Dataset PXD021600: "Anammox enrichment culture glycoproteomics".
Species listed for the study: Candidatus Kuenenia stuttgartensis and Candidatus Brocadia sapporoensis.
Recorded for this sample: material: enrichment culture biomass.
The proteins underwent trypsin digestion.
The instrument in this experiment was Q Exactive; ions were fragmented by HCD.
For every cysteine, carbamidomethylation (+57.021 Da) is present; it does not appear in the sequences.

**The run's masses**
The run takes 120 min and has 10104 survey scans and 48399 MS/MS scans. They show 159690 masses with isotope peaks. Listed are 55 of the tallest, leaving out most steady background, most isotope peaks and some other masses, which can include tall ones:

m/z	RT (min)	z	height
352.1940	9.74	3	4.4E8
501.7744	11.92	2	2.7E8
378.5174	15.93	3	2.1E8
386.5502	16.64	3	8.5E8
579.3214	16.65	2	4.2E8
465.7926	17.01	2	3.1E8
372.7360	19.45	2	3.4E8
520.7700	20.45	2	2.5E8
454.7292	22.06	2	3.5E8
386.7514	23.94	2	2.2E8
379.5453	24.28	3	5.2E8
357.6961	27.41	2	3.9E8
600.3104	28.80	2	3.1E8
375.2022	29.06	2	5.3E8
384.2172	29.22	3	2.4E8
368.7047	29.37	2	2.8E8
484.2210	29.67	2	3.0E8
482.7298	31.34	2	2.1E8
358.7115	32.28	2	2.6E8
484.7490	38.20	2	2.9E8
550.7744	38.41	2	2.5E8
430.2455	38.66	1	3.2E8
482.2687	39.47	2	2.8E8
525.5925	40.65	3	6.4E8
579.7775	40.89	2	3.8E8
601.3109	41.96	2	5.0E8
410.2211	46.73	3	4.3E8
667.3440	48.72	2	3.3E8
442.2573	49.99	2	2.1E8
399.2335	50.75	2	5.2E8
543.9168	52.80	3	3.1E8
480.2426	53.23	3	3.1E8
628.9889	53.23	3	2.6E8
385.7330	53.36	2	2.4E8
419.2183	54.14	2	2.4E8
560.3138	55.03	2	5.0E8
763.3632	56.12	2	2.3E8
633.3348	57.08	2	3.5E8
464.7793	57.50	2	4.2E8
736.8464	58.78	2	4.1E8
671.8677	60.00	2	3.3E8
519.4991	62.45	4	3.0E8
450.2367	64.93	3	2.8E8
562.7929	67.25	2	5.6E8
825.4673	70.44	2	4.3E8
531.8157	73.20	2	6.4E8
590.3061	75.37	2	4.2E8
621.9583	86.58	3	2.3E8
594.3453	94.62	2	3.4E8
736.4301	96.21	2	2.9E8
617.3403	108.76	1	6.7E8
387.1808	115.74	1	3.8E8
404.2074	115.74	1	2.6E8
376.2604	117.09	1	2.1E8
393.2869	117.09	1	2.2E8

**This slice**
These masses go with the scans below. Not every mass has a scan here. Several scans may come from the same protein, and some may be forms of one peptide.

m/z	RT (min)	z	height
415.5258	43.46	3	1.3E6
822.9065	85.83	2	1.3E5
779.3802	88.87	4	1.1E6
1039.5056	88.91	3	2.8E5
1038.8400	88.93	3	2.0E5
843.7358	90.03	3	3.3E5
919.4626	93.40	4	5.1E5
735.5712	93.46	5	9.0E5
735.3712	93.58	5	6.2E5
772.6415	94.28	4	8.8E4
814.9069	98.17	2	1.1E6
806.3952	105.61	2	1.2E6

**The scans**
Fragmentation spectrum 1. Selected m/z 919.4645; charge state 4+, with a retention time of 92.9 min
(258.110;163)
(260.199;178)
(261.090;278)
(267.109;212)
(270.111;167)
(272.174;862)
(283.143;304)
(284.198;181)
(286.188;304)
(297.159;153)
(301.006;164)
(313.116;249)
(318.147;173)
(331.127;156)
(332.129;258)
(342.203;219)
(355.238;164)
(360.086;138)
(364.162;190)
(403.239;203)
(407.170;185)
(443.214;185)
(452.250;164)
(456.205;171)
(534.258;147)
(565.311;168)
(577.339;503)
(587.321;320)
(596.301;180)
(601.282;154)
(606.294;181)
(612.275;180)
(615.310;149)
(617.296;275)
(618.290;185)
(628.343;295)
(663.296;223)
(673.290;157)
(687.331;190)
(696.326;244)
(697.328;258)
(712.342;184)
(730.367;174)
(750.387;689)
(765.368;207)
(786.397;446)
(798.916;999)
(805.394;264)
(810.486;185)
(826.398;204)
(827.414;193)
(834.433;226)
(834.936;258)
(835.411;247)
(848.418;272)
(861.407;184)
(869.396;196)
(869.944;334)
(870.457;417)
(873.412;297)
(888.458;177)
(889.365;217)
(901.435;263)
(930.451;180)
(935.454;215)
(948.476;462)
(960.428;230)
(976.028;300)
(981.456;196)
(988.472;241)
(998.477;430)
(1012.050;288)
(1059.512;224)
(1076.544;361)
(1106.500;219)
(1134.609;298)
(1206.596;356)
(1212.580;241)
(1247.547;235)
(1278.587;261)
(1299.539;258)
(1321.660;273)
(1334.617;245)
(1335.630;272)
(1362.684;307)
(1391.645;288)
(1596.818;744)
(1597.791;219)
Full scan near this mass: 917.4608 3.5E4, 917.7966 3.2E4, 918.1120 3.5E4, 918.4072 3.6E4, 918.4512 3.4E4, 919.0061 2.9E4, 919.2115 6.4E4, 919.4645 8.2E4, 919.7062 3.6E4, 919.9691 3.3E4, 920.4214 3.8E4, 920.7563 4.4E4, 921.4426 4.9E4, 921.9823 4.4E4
Sequence: LDTTRYPTQEEGMEALVAAPHEVENWKGPYLK at M+2 [probable, 90%]
Protein: Type II secretion system core protein G (gspG, Q1Q643, Kuenenia stuttgartiensis)
Explained peaks: 260.199 y2; 284.198 int ALV; 318.147 int GPY; 332.129 int MEA; 364.162 int PHE; 577.339 y5; 587.321 b5; 687.331 b12-H2O++; 696.326 b12++; 750.387 b6; 798.916 y13++; 834.433 y14++; 834.936 y14++ isotope; 869.944 y15++; 930.451 b8-H2O; 948.476 b8; 976.028 y17++; 1059.512 b9-NH3; 1076.544 b9; 1134.609 y9; 1334.617 b11; 1335.630 b11 isotope; 1362.684 y11; 1391.645 b12; 1596.818 y13

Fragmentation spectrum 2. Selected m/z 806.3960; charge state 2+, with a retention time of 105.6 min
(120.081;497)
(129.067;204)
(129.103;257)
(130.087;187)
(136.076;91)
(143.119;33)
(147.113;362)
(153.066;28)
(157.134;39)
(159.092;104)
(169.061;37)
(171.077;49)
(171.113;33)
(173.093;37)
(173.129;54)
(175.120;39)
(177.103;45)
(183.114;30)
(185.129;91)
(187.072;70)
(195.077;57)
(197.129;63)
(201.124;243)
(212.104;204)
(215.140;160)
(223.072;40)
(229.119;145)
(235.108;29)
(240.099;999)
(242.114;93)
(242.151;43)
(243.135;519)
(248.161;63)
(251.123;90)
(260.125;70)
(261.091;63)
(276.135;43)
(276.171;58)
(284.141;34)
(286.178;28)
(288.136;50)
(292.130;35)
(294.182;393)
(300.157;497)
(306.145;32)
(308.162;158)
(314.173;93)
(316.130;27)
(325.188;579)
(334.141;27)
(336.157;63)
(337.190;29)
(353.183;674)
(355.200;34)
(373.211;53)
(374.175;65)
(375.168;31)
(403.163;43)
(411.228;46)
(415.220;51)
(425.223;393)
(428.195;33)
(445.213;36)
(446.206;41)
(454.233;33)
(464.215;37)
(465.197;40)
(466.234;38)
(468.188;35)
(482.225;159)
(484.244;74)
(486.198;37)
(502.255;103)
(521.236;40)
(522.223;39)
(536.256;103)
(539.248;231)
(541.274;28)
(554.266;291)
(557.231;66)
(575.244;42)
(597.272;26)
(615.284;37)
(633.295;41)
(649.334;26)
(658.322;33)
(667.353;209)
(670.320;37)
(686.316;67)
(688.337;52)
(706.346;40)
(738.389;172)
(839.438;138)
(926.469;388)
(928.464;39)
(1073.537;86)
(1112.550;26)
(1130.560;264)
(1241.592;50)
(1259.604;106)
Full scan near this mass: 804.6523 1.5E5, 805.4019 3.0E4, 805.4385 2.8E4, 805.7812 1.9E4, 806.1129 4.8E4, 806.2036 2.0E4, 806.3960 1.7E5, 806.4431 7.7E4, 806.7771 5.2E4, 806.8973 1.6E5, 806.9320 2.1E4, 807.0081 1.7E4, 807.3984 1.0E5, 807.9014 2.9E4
Sequence: [Gln->pyro-Glu]-QQIEGFSTALEMFK [secure, 99%]
Protein: Type II secretion system core protein G (gspG, Q1Q643, Kuenenia stuttgartiensis)
Explained peaks: 120.081 immonium F; 129.103 y1-H2O; 130.087 y1-NH3; 147.113 y1; 157.134 int AL-CO; 169.061 int EG-H2O; 173.093 int TA; 185.129 int AL; 187.072 int EG; 212.104 a2; 215.140 int IE-CO; 223.072 b2-NH3; 235.108 int FS; 240.099 b2; 242.114 int STA-H2O; 242.151 int QI; 243.135 int IE; 260.125 int STA; 261.091 int EM; 276.171 y2-H2O; 286.178 int TAL; 292.130 int GFS; 294.182 y2; 300.157 int IEG; 314.173 int ALE; 316.130 int EGF-H2O; 325.188 a3; 334.141 int EGF; 336.157 b3-NH3; 353.183 b3; 373.211 int STAL; 374.175 int LEM; 415.220 int TALE; 425.223 y3; 445.213 int ALEM; 454.233 a4; 464.215 b4-H2O; 465.197 b4-NH3; 482.225 b4; 521.236 b5-H2O; 522.223 b5-NH3; 536.256 y4-H2O; 539.248 b5; 554.266 y4; 658.322 a6; 667.353 y5; 686.316 b6; 738.389 y6; 839.438 y7; 926.469 y8; 1073.537 y9; 1112.550 y10-H2O; 1130.560 y10; 1241.592 y11-H2O; 1259.604 y11

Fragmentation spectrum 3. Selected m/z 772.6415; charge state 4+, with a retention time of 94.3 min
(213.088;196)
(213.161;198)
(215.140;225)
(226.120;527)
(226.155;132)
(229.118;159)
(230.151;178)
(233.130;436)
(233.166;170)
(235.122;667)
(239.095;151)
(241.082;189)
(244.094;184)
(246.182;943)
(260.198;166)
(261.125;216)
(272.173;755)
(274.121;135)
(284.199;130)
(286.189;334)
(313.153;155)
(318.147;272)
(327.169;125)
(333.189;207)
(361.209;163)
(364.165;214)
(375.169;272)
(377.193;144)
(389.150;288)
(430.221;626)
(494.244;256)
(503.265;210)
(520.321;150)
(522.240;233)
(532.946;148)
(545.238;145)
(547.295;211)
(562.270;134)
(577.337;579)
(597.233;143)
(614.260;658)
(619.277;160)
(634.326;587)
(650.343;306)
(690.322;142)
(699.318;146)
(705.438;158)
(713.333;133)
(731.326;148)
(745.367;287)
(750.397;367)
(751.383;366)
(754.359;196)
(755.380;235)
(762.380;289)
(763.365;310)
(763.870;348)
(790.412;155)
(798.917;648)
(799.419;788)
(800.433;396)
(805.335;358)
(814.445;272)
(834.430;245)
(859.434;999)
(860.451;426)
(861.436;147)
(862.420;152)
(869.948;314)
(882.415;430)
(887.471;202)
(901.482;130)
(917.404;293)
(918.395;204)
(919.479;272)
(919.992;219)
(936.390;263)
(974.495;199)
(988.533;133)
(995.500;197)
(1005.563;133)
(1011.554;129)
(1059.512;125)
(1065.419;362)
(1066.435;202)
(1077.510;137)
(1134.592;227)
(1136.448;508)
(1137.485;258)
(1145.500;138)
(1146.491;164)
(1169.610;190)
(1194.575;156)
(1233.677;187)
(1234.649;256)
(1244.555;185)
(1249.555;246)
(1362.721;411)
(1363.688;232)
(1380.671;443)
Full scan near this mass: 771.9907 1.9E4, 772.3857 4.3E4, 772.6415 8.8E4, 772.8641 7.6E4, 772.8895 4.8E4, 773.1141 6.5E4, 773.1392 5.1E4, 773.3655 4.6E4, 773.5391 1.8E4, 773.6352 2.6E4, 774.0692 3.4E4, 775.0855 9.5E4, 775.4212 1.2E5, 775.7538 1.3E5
Sequence: YPTQEEGMEALVAAPHEVENWKGPYLK at M+1 [probable, 90%]
Protein: Type II secretion system core protein G (gspG, Q1Q643, Kuenenia stuttgartiensis)
Explained peaks: 233.130 a2; 260.198 y2; 261.125 b2; 284.199 int ALV; 318.147 int GPY; 327.169 int PTQ; 364.165 int PHE; 377.193 int AAPH; 389.150 int GMEA; 520.321 y4; 532.946 y13+++; 577.337 y5; 619.277 b5; 705.438 y6; 750.397 y12++; 790.412 y13-NH3++; 798.917 y13++; 799.419 y13++ isotope; 805.335 b7; 834.430 y14++; 861.436 y15-NH3++; 869.948 y15++; 919.479 y16++; 936.390 b8; 988.533 y8-NH3; 1005.563 y8; 1011.554 y18++; 1065.419 b9; 1134.592 y9; 1136.448 b10; 1233.677 y10; 1234.649 y22++; 1249.555 b11; 1362.721 y11

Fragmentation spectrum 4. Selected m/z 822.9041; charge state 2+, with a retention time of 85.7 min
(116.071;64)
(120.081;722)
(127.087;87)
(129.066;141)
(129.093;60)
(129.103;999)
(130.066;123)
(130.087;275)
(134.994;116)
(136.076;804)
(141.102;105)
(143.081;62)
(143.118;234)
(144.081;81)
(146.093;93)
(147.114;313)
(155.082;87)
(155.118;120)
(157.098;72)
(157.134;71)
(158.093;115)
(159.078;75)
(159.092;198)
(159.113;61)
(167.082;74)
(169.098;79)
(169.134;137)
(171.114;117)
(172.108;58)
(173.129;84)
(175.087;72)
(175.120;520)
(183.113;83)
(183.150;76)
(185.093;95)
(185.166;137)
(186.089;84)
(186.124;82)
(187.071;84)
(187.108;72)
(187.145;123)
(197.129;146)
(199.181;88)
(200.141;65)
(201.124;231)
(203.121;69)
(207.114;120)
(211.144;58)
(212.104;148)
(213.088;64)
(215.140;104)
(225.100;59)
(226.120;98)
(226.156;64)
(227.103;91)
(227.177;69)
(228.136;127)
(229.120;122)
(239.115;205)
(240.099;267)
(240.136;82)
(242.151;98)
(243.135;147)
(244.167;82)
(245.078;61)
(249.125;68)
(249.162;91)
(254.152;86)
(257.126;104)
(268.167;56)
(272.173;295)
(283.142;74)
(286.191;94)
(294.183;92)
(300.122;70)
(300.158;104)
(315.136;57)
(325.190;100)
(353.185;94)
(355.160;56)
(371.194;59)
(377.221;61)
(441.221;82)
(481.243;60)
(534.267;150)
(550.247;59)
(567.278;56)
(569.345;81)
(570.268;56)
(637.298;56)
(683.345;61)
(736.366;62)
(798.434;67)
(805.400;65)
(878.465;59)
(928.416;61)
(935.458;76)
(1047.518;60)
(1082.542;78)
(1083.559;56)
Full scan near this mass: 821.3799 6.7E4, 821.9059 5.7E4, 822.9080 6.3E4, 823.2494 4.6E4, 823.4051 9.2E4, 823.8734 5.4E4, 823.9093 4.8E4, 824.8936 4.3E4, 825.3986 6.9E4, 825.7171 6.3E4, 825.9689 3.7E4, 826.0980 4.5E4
Sequence: QQIEGFSTALEM[Oxidation]FK [probable, 90%]
Protein: Type II secretion system core protein G (gspG, Q1Q643, Kuenenia stuttgartiensis)
Explained peaks: 120.081 immonium F; 129.103 y1-H2O; 130.087 y1-NH3; 147.114 y1; 239.115 b2-H2O; 240.099 b2-NH3; 257.126 b2; 294.183 y2; 353.185 b3-NH3; 377.221 y3-CH4SO; 441.221 y3; 481.243 b4-H2O; 570.268 y4; 683.345 y5; 736.366 y6-H2O; 878.465 y8-CH4SO

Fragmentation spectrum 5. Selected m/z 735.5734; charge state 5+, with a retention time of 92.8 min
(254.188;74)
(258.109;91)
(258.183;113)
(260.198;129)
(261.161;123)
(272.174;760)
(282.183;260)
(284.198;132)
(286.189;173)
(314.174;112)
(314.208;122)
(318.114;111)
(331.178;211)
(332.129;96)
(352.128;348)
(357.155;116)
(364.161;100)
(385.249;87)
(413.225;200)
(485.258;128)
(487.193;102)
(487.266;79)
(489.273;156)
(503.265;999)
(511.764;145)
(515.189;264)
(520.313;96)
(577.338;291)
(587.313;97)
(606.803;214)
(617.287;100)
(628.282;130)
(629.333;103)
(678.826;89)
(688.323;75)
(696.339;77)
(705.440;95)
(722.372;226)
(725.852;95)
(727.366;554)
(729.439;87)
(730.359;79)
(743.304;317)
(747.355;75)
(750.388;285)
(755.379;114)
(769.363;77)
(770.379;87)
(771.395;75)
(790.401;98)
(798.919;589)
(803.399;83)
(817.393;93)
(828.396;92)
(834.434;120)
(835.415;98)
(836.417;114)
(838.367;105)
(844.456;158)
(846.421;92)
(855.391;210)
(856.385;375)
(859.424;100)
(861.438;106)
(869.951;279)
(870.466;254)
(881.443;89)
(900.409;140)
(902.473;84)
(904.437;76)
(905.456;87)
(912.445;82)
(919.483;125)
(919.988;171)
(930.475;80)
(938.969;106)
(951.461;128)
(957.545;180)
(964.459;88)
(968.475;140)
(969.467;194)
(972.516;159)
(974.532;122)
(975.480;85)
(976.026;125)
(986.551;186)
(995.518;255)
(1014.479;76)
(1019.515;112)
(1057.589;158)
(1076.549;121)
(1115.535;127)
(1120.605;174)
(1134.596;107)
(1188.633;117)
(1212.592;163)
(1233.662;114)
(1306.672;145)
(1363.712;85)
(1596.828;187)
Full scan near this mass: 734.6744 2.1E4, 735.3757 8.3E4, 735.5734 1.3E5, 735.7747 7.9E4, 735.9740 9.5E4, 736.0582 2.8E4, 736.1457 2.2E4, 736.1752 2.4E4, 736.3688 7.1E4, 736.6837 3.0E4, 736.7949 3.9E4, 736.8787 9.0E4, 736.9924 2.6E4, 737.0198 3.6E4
Sequence: LDTTRYPTQEEGMEALVAAPHEVENWKGPYLK at M+1 [probable, 90%]
Protein: Type II secretion system core protein G (gspG, Q1Q643, Kuenenia stuttgartiensis)
Explained peaks: 260.198 y2; 520.313 y4; 577.338 y5; 587.313 b5; 696.339 b12++; 705.440 y6; 750.388 b6; 790.401 y13-NH3++; 798.919 y13++; 834.434 y14++; 861.438 y15-NH3++; 869.951 y15++; 919.483 y16++; 919.988 y16++ isotope; 930.475 b8-H2O; 976.026 y17++; 1076.549 b9; 1134.596 y9; 1233.662 y10; 1596.828 y13

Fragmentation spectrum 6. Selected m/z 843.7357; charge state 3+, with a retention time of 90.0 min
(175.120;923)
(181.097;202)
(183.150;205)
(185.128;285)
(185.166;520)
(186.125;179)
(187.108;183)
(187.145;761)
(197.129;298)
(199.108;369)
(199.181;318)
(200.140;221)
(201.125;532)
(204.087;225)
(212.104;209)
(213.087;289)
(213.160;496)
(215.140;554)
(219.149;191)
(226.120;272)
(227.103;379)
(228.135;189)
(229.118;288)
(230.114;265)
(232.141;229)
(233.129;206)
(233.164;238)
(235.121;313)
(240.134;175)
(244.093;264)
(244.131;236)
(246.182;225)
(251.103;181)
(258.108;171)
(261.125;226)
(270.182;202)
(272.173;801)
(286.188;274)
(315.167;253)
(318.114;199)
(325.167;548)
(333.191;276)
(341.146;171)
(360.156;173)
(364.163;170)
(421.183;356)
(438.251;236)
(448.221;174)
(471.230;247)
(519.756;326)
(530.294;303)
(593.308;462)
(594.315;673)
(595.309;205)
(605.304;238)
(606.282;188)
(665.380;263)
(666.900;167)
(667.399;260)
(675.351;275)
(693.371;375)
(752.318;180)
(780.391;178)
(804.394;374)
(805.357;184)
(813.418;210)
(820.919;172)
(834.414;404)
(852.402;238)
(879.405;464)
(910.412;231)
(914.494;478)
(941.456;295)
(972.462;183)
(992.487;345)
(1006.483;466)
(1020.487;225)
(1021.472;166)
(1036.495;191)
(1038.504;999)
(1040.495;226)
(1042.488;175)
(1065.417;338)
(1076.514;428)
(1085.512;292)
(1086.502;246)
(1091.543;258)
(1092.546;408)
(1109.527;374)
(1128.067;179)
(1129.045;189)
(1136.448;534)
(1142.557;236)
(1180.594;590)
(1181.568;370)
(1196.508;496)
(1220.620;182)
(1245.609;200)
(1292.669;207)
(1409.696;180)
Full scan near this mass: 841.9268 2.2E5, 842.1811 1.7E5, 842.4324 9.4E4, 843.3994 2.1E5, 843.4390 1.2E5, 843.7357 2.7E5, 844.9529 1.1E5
Sequence: YPTQEEGMEALVAAPHEVENWK at M+1 [probable, 90%]
Protein: Type II secretion system core protein G (gspG, Q1Q643, Kuenenia stuttgartiensis)
Explained peaks: 233.129 a2; 261.125 b2; 333.191 y2; 471.230 y7++; 519.756 y8++; 675.351 y5; 804.394 y6; 941.456 y7; 1020.487 y8-H2O; 1021.472 y8-NH3; 1038.504 y8; 1065.417 b9; 1091.543 y9-H2O; 1092.546 y9-H2O isotope; 1109.527 y9; 1136.448 b10; 1180.594 y10

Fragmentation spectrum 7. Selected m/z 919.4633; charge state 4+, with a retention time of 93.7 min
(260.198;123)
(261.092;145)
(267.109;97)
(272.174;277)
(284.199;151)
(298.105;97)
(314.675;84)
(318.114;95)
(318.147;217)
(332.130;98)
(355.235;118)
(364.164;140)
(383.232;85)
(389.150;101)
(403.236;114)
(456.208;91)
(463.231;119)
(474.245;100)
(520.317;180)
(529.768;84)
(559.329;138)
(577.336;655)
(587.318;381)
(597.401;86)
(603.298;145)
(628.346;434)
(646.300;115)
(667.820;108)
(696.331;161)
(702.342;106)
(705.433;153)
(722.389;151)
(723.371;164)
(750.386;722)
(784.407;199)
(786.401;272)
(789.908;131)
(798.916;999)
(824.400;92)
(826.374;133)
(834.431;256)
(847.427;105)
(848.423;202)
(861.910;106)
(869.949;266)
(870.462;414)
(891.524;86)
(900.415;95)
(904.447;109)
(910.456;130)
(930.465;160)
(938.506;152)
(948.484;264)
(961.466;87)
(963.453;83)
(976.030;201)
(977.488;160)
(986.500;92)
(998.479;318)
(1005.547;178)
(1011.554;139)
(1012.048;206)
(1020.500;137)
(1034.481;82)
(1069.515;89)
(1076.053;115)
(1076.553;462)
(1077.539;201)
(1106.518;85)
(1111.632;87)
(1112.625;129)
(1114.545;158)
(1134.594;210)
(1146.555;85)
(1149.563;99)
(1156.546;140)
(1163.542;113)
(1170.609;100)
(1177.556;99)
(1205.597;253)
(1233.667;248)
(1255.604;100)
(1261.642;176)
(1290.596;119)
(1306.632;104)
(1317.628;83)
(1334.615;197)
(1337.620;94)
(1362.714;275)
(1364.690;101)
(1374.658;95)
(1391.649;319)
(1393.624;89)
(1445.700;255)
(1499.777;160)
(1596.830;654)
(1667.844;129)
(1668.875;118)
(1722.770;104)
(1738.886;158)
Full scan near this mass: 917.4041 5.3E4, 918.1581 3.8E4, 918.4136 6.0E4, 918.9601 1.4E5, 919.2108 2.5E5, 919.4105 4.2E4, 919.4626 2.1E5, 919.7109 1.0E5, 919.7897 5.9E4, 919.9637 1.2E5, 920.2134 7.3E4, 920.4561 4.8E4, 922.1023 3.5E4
Sequence: LDTTRYPTQEEGMEALVAAPHEVENWKGPYLK at M+2 [secure, 99%]
Protein: Type II secretion system core protein G (gspG, Q1Q643, Kuenenia stuttgartiensis)
Explained peaks: 260.198 y2; 261.092 int ME; 267.109 int HE; 284.199 int ALV; 318.114 int EGM; 318.147 int GPY; 332.130 int MEA; 355.235 int ALVA; 364.164 int PHE; 389.150 int GMEA; 456.208 int PTQE; 463.231 int PHEV; 520.317 y4; 529.768 b9-H2O++; 577.336 y5; 587.318 b5; 603.298 b10++; 667.820 b11++; 696.331 b12++; 705.433 y6; 722.389 a6; 750.386 b6; 789.908 y13-H2O++; 798.916 y13++; 826.374 b14++; 834.431 y14++; 847.427 b7; 848.423 b7 isotope; 869.949 y15++; 891.524 y7; 930.465 b8-H2O; 948.484 b8; 976.030 y17++; 1005.547 y8; 1011.554 y18++; 1012.048 y18++ isotope; 1076.053 y19++; 1076.553 b9; 1134.594 y9; 1205.597 b10; 1233.667 y10; 1306.632 a11; 1317.628 b11-NH3; 1334.615 b11; 1362.714 y11; 1391.649 b12; 1499.777 y12; 1596.830 y13; 1667.844 y14; 1722.770 b15; 1738.886 y15

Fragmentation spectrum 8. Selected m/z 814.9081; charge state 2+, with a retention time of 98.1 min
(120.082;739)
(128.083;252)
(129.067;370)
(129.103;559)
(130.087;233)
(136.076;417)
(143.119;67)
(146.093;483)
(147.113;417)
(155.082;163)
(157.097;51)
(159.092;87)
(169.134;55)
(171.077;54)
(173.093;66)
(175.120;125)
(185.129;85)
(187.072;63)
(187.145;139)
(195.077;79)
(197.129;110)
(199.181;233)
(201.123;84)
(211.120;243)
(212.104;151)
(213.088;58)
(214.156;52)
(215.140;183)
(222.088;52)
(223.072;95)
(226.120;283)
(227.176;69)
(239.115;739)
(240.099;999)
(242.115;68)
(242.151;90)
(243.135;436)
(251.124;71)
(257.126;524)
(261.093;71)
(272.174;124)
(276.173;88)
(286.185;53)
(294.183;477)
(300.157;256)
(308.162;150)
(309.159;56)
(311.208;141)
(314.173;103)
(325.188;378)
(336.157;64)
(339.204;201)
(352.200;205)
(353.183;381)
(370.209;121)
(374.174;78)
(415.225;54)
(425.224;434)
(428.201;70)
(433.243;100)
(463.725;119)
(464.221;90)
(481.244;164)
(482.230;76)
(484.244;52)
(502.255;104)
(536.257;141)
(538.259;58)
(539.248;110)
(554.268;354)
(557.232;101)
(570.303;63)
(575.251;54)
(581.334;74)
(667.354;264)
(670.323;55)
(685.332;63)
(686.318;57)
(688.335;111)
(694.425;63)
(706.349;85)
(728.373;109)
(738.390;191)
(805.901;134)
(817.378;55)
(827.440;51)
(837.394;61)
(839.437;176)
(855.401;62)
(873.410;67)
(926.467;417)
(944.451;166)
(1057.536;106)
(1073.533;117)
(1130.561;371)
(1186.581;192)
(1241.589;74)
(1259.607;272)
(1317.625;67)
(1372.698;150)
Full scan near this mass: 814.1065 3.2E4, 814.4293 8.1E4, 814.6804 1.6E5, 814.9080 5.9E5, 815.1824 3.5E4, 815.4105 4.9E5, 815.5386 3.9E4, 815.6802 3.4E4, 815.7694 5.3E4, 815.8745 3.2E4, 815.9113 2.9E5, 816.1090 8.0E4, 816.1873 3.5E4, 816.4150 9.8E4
Compared with scan 4, the neutral mass is about 15.99 Da lighter. The peaks in common include scan 4's b2, y1 and y2. Moved by the same mass: scan 4's y3 to 425.224, y4 to 554.268, y5 to 667.354.
Sequence: QQIEGFSTALEMFK [secure, 99%]
Protein: Type II secretion system core protein G (gspG, Q1Q643, Kuenenia stuttgartiensis)
Explained peaks: 120.082 immonium F; 129.103 y1-H2O; 130.087 y1-NH3; 147.113 y1; 155.082 int TA-H2O; 173.093 int TA; 185.129 int AL; 187.072 int EG; 214.156 int QI-CO; 215.140 int IE-CO; 239.115 b2-H2O; 240.099 b2-NH3; 242.151 int QI; 243.135 int IE; 257.126 b2; 261.093 int EM; 276.173 y2-H2O; 294.183 y2; 300.157 int IEG; 314.173 int ALE; 336.157 int FST; 352.200 b3-H2O; 353.183 b3-NH3; 370.209 b3; 374.174 int LEM; 425.224 y3; 481.244 b4-H2O; 482.230 b4-NH3; 536.257 y4-H2O; 538.259 b5-H2O; 539.248 b5-NH3; 554.268 y4; 667.354 y5; 685.332 b6-H2O; 686.318 b6-NH3; 738.390 y6; 805.901 p-H2O++; 839.437 y7; 873.410 b8-H2O; 926.467 y8; 944.451 b9-H2O; 1057.536 b10-H2O; 1073.533 y9; 1130.561 y10; 1186.581 b11-H2O; 1241.589 y11-H2O; 1259.607 y11; 1317.625 b12-H2O; 1372.698 y12

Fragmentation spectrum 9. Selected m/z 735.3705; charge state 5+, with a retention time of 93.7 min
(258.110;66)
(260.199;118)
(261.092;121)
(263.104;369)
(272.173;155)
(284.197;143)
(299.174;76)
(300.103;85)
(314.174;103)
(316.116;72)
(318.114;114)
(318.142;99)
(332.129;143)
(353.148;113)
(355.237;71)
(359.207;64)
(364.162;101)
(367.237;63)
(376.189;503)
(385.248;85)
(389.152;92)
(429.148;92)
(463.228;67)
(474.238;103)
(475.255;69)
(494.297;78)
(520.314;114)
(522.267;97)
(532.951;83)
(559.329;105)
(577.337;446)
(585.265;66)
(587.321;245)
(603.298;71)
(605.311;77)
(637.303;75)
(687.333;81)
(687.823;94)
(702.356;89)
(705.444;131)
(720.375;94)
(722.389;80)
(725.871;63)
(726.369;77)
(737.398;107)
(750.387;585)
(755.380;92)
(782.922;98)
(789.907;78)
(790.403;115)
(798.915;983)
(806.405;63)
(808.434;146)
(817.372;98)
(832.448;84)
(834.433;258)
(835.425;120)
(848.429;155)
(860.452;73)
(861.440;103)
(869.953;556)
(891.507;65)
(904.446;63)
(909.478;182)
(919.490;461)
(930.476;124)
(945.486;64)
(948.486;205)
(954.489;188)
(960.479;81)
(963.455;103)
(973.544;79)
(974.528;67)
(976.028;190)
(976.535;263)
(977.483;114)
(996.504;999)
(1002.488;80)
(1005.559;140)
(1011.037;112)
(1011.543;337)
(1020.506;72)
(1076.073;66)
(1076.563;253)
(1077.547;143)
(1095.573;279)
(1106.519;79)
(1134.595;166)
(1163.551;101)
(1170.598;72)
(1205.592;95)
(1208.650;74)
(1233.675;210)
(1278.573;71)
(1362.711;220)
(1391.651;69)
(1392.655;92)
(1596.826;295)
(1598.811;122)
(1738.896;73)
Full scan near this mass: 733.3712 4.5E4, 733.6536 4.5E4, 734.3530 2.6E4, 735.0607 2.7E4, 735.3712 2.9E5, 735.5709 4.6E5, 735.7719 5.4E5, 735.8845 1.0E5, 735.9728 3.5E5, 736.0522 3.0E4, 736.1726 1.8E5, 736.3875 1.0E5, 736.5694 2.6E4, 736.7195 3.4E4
Sequence: LDTTRYPTQEEGMEALVAAPHEVENWKGPYLK [secure, 99%]
Protein: Type II secretion system core protein G (gspG, Q1Q643, Kuenenia stuttgartiensis)
Explained peaks: 258.110 int QE; 260.199 y2; 261.092 int ME; 284.197 int ALV; 300.103 int EGM-H2O; 314.174 int EAL; 316.116 int EEG; 318.114 int EGM; 332.129 int MEA; 355.237 int ALVA; 359.207 int TTR; 364.162 int PHE; 389.152 int GMEA; 520.314 y4; 522.267 int TTRY; 532.951 y13+++; 577.337 y5; 587.321 b5; 603.298 b10++; 687.333 b12-H2O++; 687.823 b12-NH3++; 705.444 y6; 722.389 a6; 750.387 b6; 789.907 y13-H2O++; 790.403 y13-NH3++; 798.915 y13++; 817.372 b14-H2O++; 834.433 y14++; 861.440 y15-NH3++; 869.953 y15++; 891.507 y7; 919.490 y16++; 930.476 b8-H2O; 948.486 b8; 976.028 y17++; 976.535 y17++ isotope; 1005.559 y8; 1011.543 y18++; 1076.073 y19++; 1134.595 y9; 1205.592 b10; 1233.675 y10; 1362.711 y11; 1391.651 b12; 1392.655 b12 isotope; 1596.826 y13; 1738.896 y15

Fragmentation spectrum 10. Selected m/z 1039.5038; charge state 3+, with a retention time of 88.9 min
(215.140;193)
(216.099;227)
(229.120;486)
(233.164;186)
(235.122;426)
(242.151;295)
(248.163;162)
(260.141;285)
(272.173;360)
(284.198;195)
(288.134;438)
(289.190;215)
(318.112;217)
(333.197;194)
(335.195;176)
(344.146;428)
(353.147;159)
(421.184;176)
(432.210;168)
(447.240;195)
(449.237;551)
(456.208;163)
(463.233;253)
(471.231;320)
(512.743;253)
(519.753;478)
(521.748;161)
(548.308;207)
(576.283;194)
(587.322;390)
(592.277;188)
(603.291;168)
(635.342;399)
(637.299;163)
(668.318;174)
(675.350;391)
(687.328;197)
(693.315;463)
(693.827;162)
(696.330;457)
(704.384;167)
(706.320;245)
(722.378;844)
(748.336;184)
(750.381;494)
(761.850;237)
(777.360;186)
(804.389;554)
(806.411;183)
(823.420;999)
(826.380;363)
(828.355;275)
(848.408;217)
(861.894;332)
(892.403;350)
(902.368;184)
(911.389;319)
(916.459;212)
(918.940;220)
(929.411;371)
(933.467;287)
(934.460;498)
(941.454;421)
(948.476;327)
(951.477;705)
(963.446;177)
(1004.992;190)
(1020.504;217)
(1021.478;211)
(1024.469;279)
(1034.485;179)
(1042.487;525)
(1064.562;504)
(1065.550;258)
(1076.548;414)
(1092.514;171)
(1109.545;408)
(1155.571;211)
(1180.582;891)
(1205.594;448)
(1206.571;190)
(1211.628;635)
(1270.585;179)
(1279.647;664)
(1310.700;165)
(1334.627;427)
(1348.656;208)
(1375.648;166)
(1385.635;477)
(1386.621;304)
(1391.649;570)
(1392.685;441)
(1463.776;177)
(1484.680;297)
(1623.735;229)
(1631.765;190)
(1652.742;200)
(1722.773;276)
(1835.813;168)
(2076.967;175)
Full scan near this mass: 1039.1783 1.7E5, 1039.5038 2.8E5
Sequence: LDTTRYPTQEEGMEALVAAPHEVENWK at M+2 [secure, 99%]
Protein: Type II secretion system core protein G (gspG, Q1Q643, Kuenenia stuttgartiensis)
Explained peaks: 229.120 b2; 242.151 int VAA; 284.198 int ALV; 318.112 int EGM; 333.197 y2; 447.240 y3; 463.233 int PHEV; 471.231 y7++; 519.753 y8++; 576.283 y4; 587.322 b5; 592.277 int PHEVE; 603.291 b10++; 675.350 y5; 687.328 b12-H2O++; 696.330 b12++; 706.320 int PHEVEN; 750.381 b6; 761.850 b13++; 804.389 y6; 826.380 b14++; 861.894 b15++; 941.454 y7; 948.476 b8; 1020.504 y8-H2O; 1021.478 y8-NH3; 1076.548 b9; 1092.514 y9-NH3; 1109.545 y9; 1180.582 y10; 1205.594 b10; 1279.647 y11; 1334.627 b11; 1391.649 b12; 1463.776 y13; 1484.680 b26++; 1722.773 b15; 2076.967 b19

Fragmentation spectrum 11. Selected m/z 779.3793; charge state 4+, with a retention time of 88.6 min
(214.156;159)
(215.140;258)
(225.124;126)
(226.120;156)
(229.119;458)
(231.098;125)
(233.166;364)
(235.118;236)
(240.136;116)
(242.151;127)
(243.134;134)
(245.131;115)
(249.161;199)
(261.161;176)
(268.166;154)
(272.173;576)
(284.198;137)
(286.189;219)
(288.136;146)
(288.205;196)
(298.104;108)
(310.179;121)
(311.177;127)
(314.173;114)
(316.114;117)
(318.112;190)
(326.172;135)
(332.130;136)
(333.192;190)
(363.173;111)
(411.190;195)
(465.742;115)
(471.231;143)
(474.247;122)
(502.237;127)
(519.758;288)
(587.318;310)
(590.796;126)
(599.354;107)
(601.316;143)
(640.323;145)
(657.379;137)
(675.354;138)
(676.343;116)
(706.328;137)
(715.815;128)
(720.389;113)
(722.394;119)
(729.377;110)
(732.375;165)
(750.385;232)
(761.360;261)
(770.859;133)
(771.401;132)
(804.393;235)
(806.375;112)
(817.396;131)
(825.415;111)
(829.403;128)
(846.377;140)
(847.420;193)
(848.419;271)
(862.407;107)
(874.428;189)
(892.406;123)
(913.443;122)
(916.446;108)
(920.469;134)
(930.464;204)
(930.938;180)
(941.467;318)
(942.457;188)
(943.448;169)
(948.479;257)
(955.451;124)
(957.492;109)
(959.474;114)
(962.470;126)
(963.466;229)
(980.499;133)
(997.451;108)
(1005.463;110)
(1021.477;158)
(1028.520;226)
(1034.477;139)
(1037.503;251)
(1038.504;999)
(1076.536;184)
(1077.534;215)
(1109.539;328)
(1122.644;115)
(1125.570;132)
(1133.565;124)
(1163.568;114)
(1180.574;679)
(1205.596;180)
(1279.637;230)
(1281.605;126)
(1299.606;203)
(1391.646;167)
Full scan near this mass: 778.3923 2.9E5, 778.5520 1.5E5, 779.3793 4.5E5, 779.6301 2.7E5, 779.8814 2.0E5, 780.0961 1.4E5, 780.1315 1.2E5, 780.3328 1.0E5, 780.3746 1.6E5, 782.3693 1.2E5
Relative to scan 9, the neutral mass is about 558.33 Da lighter. The peaks in common include that scan's b5, b6, b8, b10 and b12. Shifted by that mass, divided by the ion's charge: scan 9's y10 to 675.354 (y5 here), y11 to 804.393 (y6 here), y13 to 1038.504 (y8 here), y13++ to 519.758 (y8++ here), y15 to 1180.574 (y10 here).
Sequence: LDTTRYPTQEEGMEALVAAPHEVENWK [secure, 99%]
Protein: Type II secretion system core protein G (gspG, Q1Q643, Kuenenia stuttgartiensis)
Explained peaks: 229.119 b2; 240.136 int AAP; 242.151 int VAA; 284.198 int ALV; 298.104 int EEG-H2O; 314.173 int EAL; 316.114 int EEG; 318.112 int EGM; 332.130 int MEA; 333.192 y2; 465.742 b8-H2O++; 471.231 y7++; 519.758 y8++; 587.318 b5; 590.796 y10++; 640.323 y11++; 675.354 y5; 732.375 y13++; 750.385 b6; 804.393 y6; 847.420 b7; 930.464 b8-H2O; 948.479 b8; 955.451 y17++; 1021.477 y8-NH3; 1038.504 y8; 1076.536 b9; 1077.534 b9 isotope; 1109.539 y9; 1163.568 y10-NH3; 1180.574 y10; 1205.596 b10; 1279.637 y11; 1391.646 b12

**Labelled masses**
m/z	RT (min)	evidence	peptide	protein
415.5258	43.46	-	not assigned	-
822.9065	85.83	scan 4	QQIEGFSTALEM[Oxidation]FK	gspG
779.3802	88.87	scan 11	LDTTRYPTQEEGMEALVAAPHEVENWK	gspG
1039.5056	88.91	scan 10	LDTTRYPTQEEGMEALVAAPHEVENWK at M+2	gspG
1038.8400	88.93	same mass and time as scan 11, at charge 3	LDTTRYPTQEEGMEALVAAPHEVENWK	gspG
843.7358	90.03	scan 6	YPTQEEGMEALVAAPHEVENWK at M+1	gspG
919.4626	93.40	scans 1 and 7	LDTTRYPTQEEGMEALVAAPHEVENWKGPYLK at M+2	gspG
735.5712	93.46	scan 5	LDTTRYPTQEEGMEALVAAPHEVENWKGPYLK at M+1	gspG
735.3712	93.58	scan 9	LDTTRYPTQEEGMEALVAAPHEVENWKGPYLK	gspG
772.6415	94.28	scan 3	YPTQEEGMEALVAAPHEVENWKGPYLK at M+1	gspG
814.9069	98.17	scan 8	QQIEGFSTALEMFK	gspG
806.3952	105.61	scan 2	[Gln->pyro-Glu]-QQIEGFSTALEMFK	gspG

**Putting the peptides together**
- Scans 1, 2, 3, 4, 5, 6, 7, 8, 9, 10 and 11: 5 peptides of Type II secretion system core protein G (gspG, Q1Q643, Kuenenia stuttgartiensis). These scans cover residues 53-98 of its 146 residues.